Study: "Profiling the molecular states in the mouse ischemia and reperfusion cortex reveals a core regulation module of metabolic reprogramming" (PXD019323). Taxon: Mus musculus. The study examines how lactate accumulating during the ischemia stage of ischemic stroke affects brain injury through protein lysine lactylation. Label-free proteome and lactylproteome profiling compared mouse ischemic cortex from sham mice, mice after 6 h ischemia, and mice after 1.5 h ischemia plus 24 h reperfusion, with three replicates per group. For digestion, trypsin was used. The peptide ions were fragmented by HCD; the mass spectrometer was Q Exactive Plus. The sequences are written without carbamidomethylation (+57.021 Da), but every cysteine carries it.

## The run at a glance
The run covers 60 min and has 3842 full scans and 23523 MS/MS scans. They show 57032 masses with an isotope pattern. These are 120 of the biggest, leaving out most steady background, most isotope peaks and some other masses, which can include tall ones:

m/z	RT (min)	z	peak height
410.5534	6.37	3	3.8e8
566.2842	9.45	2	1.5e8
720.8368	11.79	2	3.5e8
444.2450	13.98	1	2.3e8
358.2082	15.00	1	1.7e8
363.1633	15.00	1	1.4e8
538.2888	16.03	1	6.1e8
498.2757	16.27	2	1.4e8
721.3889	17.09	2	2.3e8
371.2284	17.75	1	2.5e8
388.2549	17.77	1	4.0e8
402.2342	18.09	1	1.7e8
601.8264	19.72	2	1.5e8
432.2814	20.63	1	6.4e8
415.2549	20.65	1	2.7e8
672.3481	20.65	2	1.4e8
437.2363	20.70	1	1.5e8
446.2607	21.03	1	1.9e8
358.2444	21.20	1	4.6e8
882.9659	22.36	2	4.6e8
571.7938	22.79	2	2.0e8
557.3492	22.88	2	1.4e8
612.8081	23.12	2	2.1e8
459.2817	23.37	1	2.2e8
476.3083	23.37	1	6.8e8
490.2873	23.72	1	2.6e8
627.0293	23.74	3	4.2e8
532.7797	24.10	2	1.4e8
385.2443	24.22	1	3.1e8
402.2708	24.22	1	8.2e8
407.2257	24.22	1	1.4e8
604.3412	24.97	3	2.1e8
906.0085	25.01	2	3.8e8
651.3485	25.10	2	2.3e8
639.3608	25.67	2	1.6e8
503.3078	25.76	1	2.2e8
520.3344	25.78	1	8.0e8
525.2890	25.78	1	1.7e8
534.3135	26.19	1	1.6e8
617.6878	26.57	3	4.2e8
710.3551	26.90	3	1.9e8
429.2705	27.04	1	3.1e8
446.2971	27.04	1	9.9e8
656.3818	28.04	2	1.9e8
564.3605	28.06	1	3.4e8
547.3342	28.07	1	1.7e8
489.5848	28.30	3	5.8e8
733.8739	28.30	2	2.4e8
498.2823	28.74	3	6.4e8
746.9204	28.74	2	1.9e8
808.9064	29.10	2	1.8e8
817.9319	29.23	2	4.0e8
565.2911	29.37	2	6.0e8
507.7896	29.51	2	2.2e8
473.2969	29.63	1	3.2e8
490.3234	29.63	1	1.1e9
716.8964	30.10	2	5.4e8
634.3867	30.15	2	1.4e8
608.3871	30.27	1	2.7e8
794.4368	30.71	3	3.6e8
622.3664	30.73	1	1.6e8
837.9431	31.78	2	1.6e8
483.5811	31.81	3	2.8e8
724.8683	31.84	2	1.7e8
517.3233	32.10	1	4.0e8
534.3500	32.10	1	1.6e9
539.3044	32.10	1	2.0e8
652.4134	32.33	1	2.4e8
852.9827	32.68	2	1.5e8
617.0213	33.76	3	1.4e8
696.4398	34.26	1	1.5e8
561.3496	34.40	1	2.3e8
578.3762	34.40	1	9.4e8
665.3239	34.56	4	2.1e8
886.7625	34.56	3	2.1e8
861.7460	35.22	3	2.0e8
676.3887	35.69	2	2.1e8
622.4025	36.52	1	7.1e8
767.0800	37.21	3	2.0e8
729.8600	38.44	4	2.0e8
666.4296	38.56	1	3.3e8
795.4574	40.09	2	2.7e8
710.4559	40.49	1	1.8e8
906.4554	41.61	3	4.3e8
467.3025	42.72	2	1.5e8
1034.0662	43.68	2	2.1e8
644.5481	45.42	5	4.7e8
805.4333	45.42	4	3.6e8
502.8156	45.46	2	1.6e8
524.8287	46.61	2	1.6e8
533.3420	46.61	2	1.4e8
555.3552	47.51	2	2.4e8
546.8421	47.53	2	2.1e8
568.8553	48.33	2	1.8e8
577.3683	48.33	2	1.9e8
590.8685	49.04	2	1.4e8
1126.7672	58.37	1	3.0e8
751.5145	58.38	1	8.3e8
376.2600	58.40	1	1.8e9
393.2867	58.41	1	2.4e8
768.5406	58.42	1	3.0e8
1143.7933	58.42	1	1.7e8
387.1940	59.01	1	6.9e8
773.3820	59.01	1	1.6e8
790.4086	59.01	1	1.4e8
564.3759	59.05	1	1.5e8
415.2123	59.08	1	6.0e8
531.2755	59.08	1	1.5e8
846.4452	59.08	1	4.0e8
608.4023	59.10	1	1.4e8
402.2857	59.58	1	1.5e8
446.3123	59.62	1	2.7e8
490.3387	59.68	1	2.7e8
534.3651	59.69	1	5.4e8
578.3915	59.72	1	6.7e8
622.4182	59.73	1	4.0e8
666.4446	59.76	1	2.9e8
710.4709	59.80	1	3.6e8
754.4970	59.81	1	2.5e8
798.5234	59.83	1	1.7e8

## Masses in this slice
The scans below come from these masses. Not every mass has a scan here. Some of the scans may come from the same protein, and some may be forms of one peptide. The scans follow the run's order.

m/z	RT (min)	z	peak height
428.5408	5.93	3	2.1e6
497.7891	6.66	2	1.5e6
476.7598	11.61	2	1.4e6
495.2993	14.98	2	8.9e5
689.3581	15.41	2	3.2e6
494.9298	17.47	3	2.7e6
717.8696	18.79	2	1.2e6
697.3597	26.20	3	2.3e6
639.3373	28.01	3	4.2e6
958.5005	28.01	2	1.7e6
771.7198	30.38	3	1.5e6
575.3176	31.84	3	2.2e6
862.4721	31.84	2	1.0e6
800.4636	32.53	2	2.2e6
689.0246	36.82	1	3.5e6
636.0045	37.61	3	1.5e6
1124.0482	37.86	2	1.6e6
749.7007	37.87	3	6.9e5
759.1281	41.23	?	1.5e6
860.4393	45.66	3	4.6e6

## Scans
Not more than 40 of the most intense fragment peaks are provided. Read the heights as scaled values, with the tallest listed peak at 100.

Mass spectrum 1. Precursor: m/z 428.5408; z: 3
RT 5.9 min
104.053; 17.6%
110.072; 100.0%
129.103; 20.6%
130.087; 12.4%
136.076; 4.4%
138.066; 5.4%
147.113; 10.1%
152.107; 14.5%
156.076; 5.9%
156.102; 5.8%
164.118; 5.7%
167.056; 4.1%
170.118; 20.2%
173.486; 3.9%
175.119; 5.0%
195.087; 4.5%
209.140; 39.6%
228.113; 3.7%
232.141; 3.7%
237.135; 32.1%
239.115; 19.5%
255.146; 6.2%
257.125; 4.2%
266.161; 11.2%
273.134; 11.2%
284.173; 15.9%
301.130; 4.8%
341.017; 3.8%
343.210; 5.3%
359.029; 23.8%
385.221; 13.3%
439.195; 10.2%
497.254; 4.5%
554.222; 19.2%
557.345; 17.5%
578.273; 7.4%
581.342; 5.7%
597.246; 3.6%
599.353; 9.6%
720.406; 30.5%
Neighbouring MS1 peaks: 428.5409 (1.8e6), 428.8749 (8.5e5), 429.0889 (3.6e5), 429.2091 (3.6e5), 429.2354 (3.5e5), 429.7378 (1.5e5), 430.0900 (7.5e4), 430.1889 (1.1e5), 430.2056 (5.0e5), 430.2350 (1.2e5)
Marked peaks: [(147.113, "y1"), (284.173, "y2"), (385.221, "y3"), (599.353, "y4"), (237.135, "b2"), (439.195, "b4"), (554.222, "b5"), (129.103, "y1-H2O"), (130.087, "y1-NH3"), (266.161, "y2-H2O"), (581.342, "y4-H2O"), (209.140, "a2"), (239.115, "int. TH"), (104.053, "imm(M)"), (110.072, "imm(H)")]
Top candidate: HVSDDMK[+86.0368]THK, probability 0.90
Source protein: Adenylyl cyclase-associated protein 1 (Cap1, P40124)

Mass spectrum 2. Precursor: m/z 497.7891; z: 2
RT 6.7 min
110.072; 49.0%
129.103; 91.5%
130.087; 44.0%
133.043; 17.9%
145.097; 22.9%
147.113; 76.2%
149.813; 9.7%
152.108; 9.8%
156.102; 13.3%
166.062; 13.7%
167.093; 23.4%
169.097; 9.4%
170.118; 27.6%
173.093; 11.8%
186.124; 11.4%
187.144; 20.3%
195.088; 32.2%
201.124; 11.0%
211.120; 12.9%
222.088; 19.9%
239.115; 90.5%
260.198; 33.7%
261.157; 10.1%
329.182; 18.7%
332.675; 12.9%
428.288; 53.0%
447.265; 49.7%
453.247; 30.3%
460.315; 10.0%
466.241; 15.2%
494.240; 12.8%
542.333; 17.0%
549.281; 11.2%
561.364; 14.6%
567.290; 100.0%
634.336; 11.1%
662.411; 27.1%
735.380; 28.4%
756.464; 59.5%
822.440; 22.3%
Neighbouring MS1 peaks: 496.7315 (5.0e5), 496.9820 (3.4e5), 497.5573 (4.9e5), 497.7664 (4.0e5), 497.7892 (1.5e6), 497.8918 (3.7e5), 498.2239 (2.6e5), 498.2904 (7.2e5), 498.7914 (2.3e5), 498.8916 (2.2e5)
Marked peaks: [(147.113, "y1"), (260.198, "y2"), (428.288, "y4"), (542.333, "y5"), (756.464, "y6"), (447.265, "y7^2+"), (239.115, "b2"), (453.247, "b3"), (567.290, "b4"), (332.675, "b5^2+"), (735.380, "b6"), (129.103, "y1-H2O"), (130.087, "y1-NH3"), (549.281, "b4-H2O"), (211.120, "a2"), (169.097, "int. PA"), (329.182, "int. K[+86.0368]N"), (466.241, "int. HK[+86.0368]N"), (110.072, "imm(H)")]
Top candidate: THK[+86.0368]NPALK, probability 0.90
Source protein: Adenylyl cyclase-associated protein 1 (Cap1, P40124)

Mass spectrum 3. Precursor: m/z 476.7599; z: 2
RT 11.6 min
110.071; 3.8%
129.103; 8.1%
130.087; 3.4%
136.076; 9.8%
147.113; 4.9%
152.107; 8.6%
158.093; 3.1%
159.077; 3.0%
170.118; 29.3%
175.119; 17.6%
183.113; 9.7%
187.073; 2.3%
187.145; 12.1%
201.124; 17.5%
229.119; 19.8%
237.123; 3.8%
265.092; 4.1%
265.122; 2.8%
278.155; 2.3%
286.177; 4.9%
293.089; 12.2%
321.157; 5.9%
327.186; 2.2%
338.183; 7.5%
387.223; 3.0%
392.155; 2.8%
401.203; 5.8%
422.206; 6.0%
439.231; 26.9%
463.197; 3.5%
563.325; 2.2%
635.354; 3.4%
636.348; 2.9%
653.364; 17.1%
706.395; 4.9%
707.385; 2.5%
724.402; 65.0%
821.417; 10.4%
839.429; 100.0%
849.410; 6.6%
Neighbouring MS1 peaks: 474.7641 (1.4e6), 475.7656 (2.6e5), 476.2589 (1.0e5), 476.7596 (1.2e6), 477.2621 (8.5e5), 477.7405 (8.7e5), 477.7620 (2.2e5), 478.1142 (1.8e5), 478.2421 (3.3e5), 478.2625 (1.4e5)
Marked peaks: [(175.119, "y1"), (338.183, "y2"), (439.231, "y3"), (653.364, "y4"), (327.186, "y4^2+"), (724.402, "y5"), (839.429, "y6"), (229.119, "b2"), (158.093, "y1-NH3"), (321.157, "y2-NH3"), (422.206, "y3-NH3"), (635.354, "y4-H2O"), (706.395, "y5-H2O"), (821.417, "y6-H2O"), (201.124, "a2"), (159.077, "int. DA-CO"), (187.073, "int. DA"), (237.123, "int. TY-CO"), (265.122, "int. TY"), (286.177, "int. AK[+86.0368]"), (387.223, "int. AK[+86.0368]T"), (401.203, "int. DAK[+86.0368]"), (136.076, "imm(Y)")]
Top candidate: IDAK[+86.0368]TYR, probability 0.90
Source protein: Glutathione S-transferase omega-1 (Gsto1, O09131)

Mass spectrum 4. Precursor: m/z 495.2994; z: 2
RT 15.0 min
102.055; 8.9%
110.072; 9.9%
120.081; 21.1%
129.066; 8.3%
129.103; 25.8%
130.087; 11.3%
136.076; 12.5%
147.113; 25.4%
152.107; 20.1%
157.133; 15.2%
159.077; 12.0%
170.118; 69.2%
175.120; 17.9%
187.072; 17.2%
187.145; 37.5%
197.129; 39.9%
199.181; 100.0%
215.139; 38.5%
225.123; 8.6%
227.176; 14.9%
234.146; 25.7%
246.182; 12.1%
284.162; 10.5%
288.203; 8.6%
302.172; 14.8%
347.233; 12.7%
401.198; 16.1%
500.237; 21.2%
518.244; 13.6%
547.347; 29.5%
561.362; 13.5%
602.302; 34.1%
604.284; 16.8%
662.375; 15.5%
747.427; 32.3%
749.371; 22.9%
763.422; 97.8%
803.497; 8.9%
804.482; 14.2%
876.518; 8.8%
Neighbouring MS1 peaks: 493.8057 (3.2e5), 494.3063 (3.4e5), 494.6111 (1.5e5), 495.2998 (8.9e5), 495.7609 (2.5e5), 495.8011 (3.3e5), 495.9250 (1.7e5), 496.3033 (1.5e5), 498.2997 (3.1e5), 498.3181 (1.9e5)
Marked peaks: [(147.113, "y1"), (246.182, "y2"), (547.347, "y4"), (662.375, "y5"), (763.422, "y6"), (227.176, "b2"), (129.103, "y1-H2O"), (130.087, "y1-NH3"), (199.181, "a2"), (518.244, "int. TDSK[+86.0368]")]
Top candidate: LITDSK[+86.0368]VK, probability 0.90
Source protein: E3 ubiquitin-protein ligase ARIH1 (Arih1, Q9Z1K5)

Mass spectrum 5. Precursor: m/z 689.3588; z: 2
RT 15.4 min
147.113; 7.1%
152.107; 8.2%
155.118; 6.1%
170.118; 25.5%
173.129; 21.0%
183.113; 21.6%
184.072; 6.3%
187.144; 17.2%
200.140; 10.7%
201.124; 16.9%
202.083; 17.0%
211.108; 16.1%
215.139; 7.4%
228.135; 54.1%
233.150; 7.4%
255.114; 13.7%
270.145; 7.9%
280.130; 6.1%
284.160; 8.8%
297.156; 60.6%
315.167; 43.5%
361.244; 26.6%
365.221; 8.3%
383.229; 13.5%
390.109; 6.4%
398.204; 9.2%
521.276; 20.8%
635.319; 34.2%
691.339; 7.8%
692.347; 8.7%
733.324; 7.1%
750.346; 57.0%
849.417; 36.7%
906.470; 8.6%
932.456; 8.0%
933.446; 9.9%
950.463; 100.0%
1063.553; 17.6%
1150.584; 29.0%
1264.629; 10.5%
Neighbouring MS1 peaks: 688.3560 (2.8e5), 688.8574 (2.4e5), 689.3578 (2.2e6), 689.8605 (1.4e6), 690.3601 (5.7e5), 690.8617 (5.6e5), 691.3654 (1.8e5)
Marked peaks: [(147.113, "y1"), (361.244, "y2"), (521.276, "y3"), (635.319, "y4"), (750.346, "y5"), (849.417, "y6"), (950.463, "y7"), (1063.553, "y8"), (1150.584, "y9"), (1264.629, "y10"), (228.135, "b2"), (315.167, "b3"), (733.324, "y5-NH3"), (932.456, "y7-H2O"), (211.108, "b2-NH3"), (297.156, "b3-H2O"), (200.140, "a2"), (173.129, "int. SI-CO"), (183.113, "int. SI-H2O"), (184.072, "int. NS-H2O"), (187.144, "int. IT-CO"), (201.124, "int. SI"), (202.083, "int. NS"), (215.139, "int. IT"), (390.109, "int. DNC")]
Top candidate: INSITVDNCK[+86.0368]K, probability 0.70; INSITVDNCKK[+86.0368], probability 0.20
The peaks do not settle the modification site.
Source protein: Adenylyl cyclase-associated protein 1 (Cap1, P40124)

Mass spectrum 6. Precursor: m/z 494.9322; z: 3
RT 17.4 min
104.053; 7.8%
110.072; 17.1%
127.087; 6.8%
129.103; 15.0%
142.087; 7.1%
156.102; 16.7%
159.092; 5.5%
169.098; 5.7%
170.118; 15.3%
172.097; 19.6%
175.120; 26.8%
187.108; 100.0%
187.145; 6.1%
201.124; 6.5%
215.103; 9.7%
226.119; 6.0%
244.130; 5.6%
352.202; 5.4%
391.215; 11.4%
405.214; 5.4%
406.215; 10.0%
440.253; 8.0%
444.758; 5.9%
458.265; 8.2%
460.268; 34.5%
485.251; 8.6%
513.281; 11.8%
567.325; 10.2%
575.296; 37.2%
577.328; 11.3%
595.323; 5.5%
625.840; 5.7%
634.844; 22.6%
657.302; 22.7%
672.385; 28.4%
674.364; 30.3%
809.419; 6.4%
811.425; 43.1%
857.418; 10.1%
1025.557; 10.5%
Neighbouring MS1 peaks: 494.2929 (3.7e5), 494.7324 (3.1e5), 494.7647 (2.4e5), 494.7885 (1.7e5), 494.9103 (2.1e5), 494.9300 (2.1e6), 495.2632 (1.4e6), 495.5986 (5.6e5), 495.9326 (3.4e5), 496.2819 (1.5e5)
Marked peaks: [(175.120, "y1"), (460.268, "y3"), (575.296, "y4"), (674.364, "y5"), (811.425, "y6"), (406.215, "y6^2+"), (1025.557, "y7"), (513.281, "y7^2+"), (577.328, "y8^2+"), (634.844, "y9^2+"), (215.103, "b2"), (809.419, "b6"), (405.214, "b6^2+"), (625.840, "y9-H2O^2+"), (187.108, "a2"), (244.130, "int. DK"), (352.202, "int. K[+86.0368]H"), (458.265, "int. DKK[+86.0368]"), (595.323, "int. DKK[+86.0368]H"), (110.072, "imm(H)"), (159.092, "imm(W)")]
Top candidate: DVDKK[+86.0368]HVDWVR, probability 0.90
Source protein: Adenylyl cyclase-associated protein 1 (Cap1, P40124)

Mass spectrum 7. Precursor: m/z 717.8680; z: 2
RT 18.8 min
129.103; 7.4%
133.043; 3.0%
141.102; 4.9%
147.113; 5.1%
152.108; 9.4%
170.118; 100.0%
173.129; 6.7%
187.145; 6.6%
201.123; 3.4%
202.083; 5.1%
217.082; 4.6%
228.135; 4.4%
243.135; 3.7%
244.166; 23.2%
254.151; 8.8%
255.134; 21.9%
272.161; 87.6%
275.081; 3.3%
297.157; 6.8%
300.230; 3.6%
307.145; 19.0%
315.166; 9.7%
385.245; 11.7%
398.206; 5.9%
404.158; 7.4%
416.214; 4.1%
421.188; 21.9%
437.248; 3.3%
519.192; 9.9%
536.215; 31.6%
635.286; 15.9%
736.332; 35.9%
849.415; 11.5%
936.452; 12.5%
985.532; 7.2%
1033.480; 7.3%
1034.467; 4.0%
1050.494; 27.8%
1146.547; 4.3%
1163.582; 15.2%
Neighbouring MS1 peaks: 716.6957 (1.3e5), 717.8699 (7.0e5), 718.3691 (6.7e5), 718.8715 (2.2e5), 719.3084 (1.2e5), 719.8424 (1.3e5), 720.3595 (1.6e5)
Marked peaks: [(147.113, "y1"), (307.145, "y2"), (421.188, "y3"), (536.215, "y4"), (635.286, "y5"), (736.332, "y6"), (849.415, "y7"), (936.452, "y8"), (1050.494, "y9"), (1163.582, "y10"), (272.161, "b2"), (385.245, "b3"), (129.103, "y1-H2O"), (404.158, "y3-NH3"), (519.192, "y4-NH3"), (1146.547, "y10-NH3"), (254.151, "b2-H2O"), (255.134, "b2-NH3"), (244.166, "a2"), (173.129, "int. SI-CO"), (201.123, "int. SI"), (202.083, "int. NS"), (228.135, "int. IN"), (275.081, "int. NC"), (297.157, "int. INS-H2O"), (315.166, "int. INS"), (416.214, "int. NSIT"), (133.043, "imm(C(cam))")]
Top candidate: GK[+86.0368]INSITVDNCK, probability 0.90
Source protein: Adenylyl cyclase-associated protein 1 (Cap1, P40124)

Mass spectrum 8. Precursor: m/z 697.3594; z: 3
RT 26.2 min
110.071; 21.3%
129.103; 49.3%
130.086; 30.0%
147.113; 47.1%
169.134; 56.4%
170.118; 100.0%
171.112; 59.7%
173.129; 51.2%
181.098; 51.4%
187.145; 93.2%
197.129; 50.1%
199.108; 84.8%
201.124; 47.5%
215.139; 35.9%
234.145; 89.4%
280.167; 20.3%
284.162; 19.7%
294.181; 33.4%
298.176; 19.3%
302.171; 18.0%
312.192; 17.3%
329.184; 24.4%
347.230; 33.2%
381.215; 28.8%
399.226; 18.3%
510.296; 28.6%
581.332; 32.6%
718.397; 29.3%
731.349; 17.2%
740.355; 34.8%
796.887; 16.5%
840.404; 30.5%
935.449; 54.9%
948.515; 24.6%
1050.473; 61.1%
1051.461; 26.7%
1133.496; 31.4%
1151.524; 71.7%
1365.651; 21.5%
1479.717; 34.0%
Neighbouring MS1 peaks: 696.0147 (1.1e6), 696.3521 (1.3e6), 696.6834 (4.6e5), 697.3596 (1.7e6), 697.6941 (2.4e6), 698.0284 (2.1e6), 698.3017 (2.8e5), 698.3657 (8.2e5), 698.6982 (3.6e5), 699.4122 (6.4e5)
Marked peaks: [(147.113, "y1"), (234.145, "y2"), (347.230, "y3"), (510.296, "y4"), (581.332, "y5"), (718.397, "y6"), (935.449, "y8"), (1050.473, "y9"), (1151.524, "y10"), (1365.651, "y11"), (1479.717, "y12"), (740.355, "y12^2+"), (796.887, "y13^2+"), (840.404, "y14^2+"), (197.129, "b2"), (298.176, "b3"), (129.103, "y1-H2O"), (130.086, "y1-NH3"), (1133.496, "y10-H2O"), (731.349, "y12-H2O^2+"), (280.167, "b3-H2O"), (169.134, "a2"), (171.112, "int. PT-CO"), (173.129, "int. IS-CO"), (181.098, "int. PT-H2O"), (187.145, "int. TI-CO"), (199.108, "int. PT"), (201.124, "int. IS"), (215.139, "int. TI"), (284.162, "int. TIS-H2O"), (294.181, "int. PTI-H2O"), (302.171, "int. TIS"), (312.192, "int. PTI"), (329.184, "int. NK[+86.0368]"), (399.226, "int. PTIS"), (110.071, "imm(H)")]
Top candidate: VPTISINK[+86.0368]TDGCHAYLSK, probability 0.90
Source protein: Adenylyl cyclase-associated protein 1 (Cap1, P40124)

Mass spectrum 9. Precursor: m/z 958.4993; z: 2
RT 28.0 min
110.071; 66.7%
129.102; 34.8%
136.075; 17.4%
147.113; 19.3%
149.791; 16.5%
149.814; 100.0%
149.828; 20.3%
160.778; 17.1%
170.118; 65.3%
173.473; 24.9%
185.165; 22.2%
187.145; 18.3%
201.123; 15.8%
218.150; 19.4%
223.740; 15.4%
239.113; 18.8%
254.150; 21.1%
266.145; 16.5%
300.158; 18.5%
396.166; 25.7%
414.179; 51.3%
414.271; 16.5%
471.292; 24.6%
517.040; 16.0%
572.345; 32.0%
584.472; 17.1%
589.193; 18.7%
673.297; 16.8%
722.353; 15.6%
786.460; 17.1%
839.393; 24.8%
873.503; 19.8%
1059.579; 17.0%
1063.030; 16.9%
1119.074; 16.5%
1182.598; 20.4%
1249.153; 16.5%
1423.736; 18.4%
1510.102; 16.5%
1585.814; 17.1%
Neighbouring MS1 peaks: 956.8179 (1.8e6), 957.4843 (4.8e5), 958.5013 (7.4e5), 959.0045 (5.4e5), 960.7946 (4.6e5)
Marked peaks: [(147.113, "y1"), (218.150, "y2"), (414.271, "y4"), (471.292, "y5"), (572.345, "y6"), (786.460, "y7"), (873.503, "y8"), (1059.579, "y9"), (414.179, "b3"), (673.297, "b6"), (129.102, "y1-H2O"), (201.123, "y2-NH3"), (396.166, "b3-H2O"), (839.393, "b8-H2O"), (254.150, "int. GPV"), (110.071, "imm(H)")]
Top candidate: EFHTTGLAWSK[+86.0368]TGPVAK, probability 0.90
Source protein: Adenylyl cyclase-associated protein 1 (Cap1, P40124)

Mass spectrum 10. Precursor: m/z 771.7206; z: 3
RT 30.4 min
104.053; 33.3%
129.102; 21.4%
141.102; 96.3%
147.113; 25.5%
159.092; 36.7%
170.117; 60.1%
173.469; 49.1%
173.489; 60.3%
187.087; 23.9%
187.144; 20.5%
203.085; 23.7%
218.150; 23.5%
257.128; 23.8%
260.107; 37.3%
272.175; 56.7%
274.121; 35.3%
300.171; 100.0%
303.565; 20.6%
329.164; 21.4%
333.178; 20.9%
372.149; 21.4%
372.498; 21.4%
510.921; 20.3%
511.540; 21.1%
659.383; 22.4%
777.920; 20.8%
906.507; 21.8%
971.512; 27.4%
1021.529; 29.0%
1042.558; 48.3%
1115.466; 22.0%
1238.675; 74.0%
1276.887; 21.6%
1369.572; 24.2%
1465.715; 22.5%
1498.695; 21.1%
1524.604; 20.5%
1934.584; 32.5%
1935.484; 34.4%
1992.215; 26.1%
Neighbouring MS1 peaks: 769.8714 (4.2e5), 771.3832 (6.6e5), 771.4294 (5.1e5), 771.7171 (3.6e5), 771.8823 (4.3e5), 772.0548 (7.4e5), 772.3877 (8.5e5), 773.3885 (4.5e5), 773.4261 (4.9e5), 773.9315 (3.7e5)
Marked peaks: [(147.113, "y1"), (218.150, "y2"), (333.178, "y3"), (971.512, "y8"), (1042.558, "y9"), (1238.675, "y11"), (300.171, "b2"), (129.102, "y1-H2O"), (1498.695, "b14-H2O"), (272.175, "a2"), (274.121, "int. MAA"), (104.053, "imm(M)"), (159.092, "imm(W)")]
Top candidate: LWMAAMQQDPVASSHK[+86.0368]IDAK, probability 0.40
Source protein: Glutathione S-transferase omega-1 (Gsto1, O09131), if the peptide is right

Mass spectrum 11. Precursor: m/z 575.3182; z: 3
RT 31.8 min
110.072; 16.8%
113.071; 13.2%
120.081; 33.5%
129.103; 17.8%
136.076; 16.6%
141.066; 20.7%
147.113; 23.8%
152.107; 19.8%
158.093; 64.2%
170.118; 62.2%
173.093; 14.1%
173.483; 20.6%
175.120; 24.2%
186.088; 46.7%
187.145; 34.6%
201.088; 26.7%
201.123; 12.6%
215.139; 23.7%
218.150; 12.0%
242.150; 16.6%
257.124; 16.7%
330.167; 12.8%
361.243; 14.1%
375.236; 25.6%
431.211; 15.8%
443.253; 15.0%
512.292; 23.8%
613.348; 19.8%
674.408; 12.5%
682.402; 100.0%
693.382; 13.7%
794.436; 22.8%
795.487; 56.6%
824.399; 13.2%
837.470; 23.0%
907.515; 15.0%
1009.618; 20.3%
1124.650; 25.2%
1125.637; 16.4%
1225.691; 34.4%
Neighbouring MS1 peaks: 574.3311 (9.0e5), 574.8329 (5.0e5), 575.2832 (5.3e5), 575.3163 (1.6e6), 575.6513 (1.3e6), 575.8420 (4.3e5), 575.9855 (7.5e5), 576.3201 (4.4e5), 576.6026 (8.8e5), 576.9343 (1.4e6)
Marked peaks: [(175.120, "y1"), (375.236, "y3"), (512.292, "y4"), (682.402, "y6"), (795.487, "y7"), (1009.618, "y8"), (1124.650, "y9"), (1225.691, "y10"), (613.348, "y10^2+"), (186.088, "b2"), (257.124, "b3"), (158.093, "a2"), (173.093, "int. AE-CO"), (187.145, "int. IT-CO"), (201.088, "int. AE"), (201.123, "int. SL"), (215.139, "int. IT"), (330.167, "int. DK[+86.0368]"), (443.253, "int. DK[+86.0368]L"), (110.072, "imm(H)")]
Top candidate: NAAEITDK[+86.0368]LGLHSLR, probability 0.90
Source protein: ADP-ribosylation factor 1 (Arf1, P84078) (or a close relative)

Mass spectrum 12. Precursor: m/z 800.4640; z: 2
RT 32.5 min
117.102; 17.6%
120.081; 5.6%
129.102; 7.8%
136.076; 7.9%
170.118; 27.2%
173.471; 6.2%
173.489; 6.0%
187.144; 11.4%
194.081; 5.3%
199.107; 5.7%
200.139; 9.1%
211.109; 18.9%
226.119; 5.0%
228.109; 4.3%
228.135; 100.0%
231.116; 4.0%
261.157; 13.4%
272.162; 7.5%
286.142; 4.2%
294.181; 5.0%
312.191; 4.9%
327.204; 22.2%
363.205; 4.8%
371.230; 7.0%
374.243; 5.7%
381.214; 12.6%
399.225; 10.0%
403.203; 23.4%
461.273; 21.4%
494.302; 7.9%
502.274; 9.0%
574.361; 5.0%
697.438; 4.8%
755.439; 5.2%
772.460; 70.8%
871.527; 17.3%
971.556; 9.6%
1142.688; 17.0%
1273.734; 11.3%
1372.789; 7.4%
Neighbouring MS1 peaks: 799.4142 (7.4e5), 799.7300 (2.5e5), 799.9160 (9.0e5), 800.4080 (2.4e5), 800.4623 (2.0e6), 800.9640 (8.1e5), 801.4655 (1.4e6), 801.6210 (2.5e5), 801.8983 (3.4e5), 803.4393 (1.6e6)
Marked peaks: [(261.157, "y2"), (374.243, "y3"), (461.273, "y4"), (574.361, "y5"), (772.460, "y7"), (871.527, "y8"), (1142.688, "y10"), (1273.734, "y11"), (1372.789, "y12"), (228.135, "b2"), (327.204, "b3"), (129.102, "y1-H2O"), (755.439, "y7-NH3"), (211.109, "b2-NH3"), (200.139, "a2"), (199.107, "int. PT"), (231.116, "int. VM"), (272.162, "int. GK[+86.0368]"), (294.181, "int. PTI-H2O"), (312.191, "int. PTI"), (371.230, "int. GK[+86.0368]V"), (399.225, "int. PTIS"), (403.203, "int. MGK[+86.0368]"), (502.274, "int. VMGK[+86.0368]")]
Top candidate: VQVMGK[+86.0368]VPTISINK, probability 0.90
Source protein: Adenylyl cyclase-associated protein 1 (Cap1, P40124)

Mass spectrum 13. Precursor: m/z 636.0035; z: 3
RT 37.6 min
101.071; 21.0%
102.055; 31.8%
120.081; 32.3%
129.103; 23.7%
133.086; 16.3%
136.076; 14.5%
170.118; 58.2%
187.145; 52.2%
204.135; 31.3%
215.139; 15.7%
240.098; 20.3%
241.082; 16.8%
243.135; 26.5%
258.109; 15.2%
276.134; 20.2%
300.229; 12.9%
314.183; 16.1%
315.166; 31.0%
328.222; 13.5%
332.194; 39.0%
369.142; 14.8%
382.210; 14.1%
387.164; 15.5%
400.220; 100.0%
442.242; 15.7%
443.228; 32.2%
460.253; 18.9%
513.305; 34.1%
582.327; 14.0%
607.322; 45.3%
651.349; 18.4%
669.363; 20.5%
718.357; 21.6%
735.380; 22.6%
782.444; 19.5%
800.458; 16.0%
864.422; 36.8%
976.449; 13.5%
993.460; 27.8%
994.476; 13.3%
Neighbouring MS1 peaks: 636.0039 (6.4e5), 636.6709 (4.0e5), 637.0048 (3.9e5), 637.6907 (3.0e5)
Marked peaks: [(204.135, "y2"), (332.194, "y3"), (460.253, "y4"), (607.322, "y5"), (735.380, "y6"), (864.422, "y7"), (993.460, "y8"), (400.220, "b3"), (513.305, "b4"), (800.458, "b7"), (129.103, "y1-H2O"), (314.183, "y3-H2O"), (315.166, "y3-NH3"), (442.242, "y4-H2O"), (443.228, "y4-NH3"), (718.357, "y6-NH3"), (976.449, "y8-NH3"), (382.210, "b3-H2O"), (582.327, "b5-H2O"), (669.363, "b6-H2O"), (782.444, "b7-H2O"), (215.139, "int. LE-CO"), (240.098, "int. EQ-H2O"), (243.135, "int. LE"), (258.109, "int. EQ"), (276.134, "int. QF"), (300.229, "int. K[+86.0368]I-CO"), (328.222, "int. K[+86.0368]I"), (101.071, "imm(Q)"), (102.055, "imm(E)"), (120.081, "imm(F)")]
Top candidate: NAK[+86.0368]ISSLLEEQFQQGK, probability 0.90
Source protein: Small ribosomal subunit protein eS8 (Rps8, P62242)

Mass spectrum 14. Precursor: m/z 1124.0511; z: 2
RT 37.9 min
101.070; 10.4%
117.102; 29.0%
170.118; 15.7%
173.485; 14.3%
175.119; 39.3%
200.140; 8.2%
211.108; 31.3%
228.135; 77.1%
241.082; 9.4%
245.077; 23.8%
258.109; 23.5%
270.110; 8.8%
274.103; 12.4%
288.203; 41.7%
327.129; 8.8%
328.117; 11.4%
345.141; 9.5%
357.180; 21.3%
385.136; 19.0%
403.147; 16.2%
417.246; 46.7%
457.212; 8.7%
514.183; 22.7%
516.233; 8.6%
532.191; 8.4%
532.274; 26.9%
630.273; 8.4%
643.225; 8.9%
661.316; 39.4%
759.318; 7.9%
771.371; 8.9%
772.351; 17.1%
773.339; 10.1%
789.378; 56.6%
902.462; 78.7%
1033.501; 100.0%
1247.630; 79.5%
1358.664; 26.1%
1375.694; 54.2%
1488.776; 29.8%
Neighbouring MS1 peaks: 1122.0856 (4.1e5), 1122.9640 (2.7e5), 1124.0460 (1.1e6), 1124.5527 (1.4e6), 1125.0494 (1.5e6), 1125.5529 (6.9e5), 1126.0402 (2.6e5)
Marked peaks: [(175.119, "y1"), (288.203, "y2"), (417.246, "y3"), (532.274, "y4"), (661.316, "y5"), (789.378, "y6"), (902.462, "y7"), (1033.501, "y8"), (1247.630, "y9"), (1375.694, "y10"), (1488.776, "y11"), (228.135, "b2"), (357.180, "b3"), (630.273, "b6"), (759.318, "b7"), (771.371, "y6-H2O"), (772.351, "y6-NH3"), (1358.664, "y10-NH3"), (211.108, "b2-NH3"), (200.140, "a2"), (245.077, "int. DE"), (258.109, "int. QE"), (274.103, "int. SAD"), (327.129, "int. QES-H2O"), (345.141, "int. QES"), (403.147, "int. ESAD"), (101.070, "imm(Q)")]
Top candidate: VQESADELQK[+86.0368]MLQEDELR, probability 0.90
Source protein: ADP-ribosylation factor 5 (Arf5, P84084)

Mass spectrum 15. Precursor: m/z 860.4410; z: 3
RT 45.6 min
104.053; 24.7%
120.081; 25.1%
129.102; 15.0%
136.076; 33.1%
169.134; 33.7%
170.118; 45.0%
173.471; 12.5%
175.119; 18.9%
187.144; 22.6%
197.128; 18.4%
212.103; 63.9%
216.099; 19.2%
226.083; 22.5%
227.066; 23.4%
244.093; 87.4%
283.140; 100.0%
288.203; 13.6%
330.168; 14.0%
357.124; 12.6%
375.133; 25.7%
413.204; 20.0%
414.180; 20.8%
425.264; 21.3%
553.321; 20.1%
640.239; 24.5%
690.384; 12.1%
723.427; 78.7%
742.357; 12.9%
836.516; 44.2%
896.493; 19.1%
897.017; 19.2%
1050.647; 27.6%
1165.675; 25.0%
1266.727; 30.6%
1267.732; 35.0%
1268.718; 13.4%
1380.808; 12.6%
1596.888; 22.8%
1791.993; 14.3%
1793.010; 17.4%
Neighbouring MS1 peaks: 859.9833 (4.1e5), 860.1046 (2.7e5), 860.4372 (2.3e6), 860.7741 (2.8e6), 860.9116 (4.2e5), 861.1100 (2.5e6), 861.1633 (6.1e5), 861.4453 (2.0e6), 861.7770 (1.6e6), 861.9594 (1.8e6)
Marked peaks: [(175.119, "y1"), (288.203, "y2"), (425.264, "y3"), (553.321, "y4"), (723.427, "y6"), (836.516, "y7"), (1050.647, "y8"), (1165.675, "y9"), (1266.727, "y10"), (1791.993, "y15"), (896.493, "y15^2+"), (244.093, "b2"), (375.133, "b3"), (226.083, "b2-H2O"), (227.066, "b2-NH3"), (357.124, "b3-H2O"), (640.239, "b6-NH3"), (216.099, "a2"), (169.134, "int. PV-CO"), (197.128, "int. PV"), (212.103, "int. PN"), (283.140, "int. PNA"), (330.168, "int. DK[+86.0368]"), (413.204, "int. PVSE"), (414.180, "int. MPNA"), (104.053, "imm(M)"), (1267.732, "y10 isotope"), (1793.010, "y15 isotope")]
Top candidate: QDMPNAMPVSELTDK[+86.0368]LGLQHLR, probability 0.90
Source protein: ADP-ribosylation factor 5 (Arf5, P84084)

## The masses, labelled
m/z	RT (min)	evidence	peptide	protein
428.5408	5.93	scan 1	HVSDDMK[+86.0368]THK	Cap1
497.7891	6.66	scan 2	THK[+86.0368]NPALK	Cap1
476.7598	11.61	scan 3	IDAK[+86.0368]TYR	Gsto1
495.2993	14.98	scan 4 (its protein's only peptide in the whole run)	LITDSK[+86.0368]VK	Arih1 (rests on one peptide)
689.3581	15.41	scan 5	INSITVDNCK[+86.0368]K (site uncertain)	Cap1
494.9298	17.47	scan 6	DVDKK[+86.0368]HVDWVR	Cap1
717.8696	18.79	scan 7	GK[+86.0368]INSITVDNCK	Cap1
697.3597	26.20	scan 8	VPTISINK[+86.0368]TDGCHAYLSK	Cap1
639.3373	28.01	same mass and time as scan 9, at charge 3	EFHTTGLAWSK[+86.0368]TGPVAK	Cap1
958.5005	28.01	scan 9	EFHTTGLAWSK[+86.0368]TGPVAK	Cap1
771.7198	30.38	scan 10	LWMAAMQQDPVASSHK[+86.0368]IDAK (only a guess)	Gsto1, if the peptide is right
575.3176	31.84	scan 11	NAAEITDK[+86.0368]LGLHSLR	Arf1 (or a close relative)
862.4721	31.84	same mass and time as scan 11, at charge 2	NAAEITDK[+86.0368]LGLHSLR	Arf1 (or a close relative)
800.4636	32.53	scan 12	VQVMGK[+86.0368]VPTISINK	Cap1
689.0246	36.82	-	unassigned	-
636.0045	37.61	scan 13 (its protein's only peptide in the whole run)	NAK[+86.0368]ISSLLEEQFQQGK	Rps8 (rests on one peptide)
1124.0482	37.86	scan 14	VQESADELQK[+86.0368]MLQEDELR	Arf5
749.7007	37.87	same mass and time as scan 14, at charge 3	VQESADELQK[+86.0368]MLQEDELR	Arf5
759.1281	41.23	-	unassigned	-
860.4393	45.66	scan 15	QDMPNAMPVSELTDK[+86.0368]LGLQHLR	Arf5

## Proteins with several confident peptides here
- Scans 1, 2, 5, 6, 7, 8, 9 and 12: 8 peptides of Adenylyl cyclase-associated protein 1 (Cap1, P40124). These scans cover residues 173-183, 198-214, 272-286, 364-376 and 398-421 of its 474 residues.
- Scans 14 and 15: 2 peptides of ADP-ribosylation factor 5 (Arf5, P84084). These scans cover residues 100-117 and 128-149 of its 180 residues.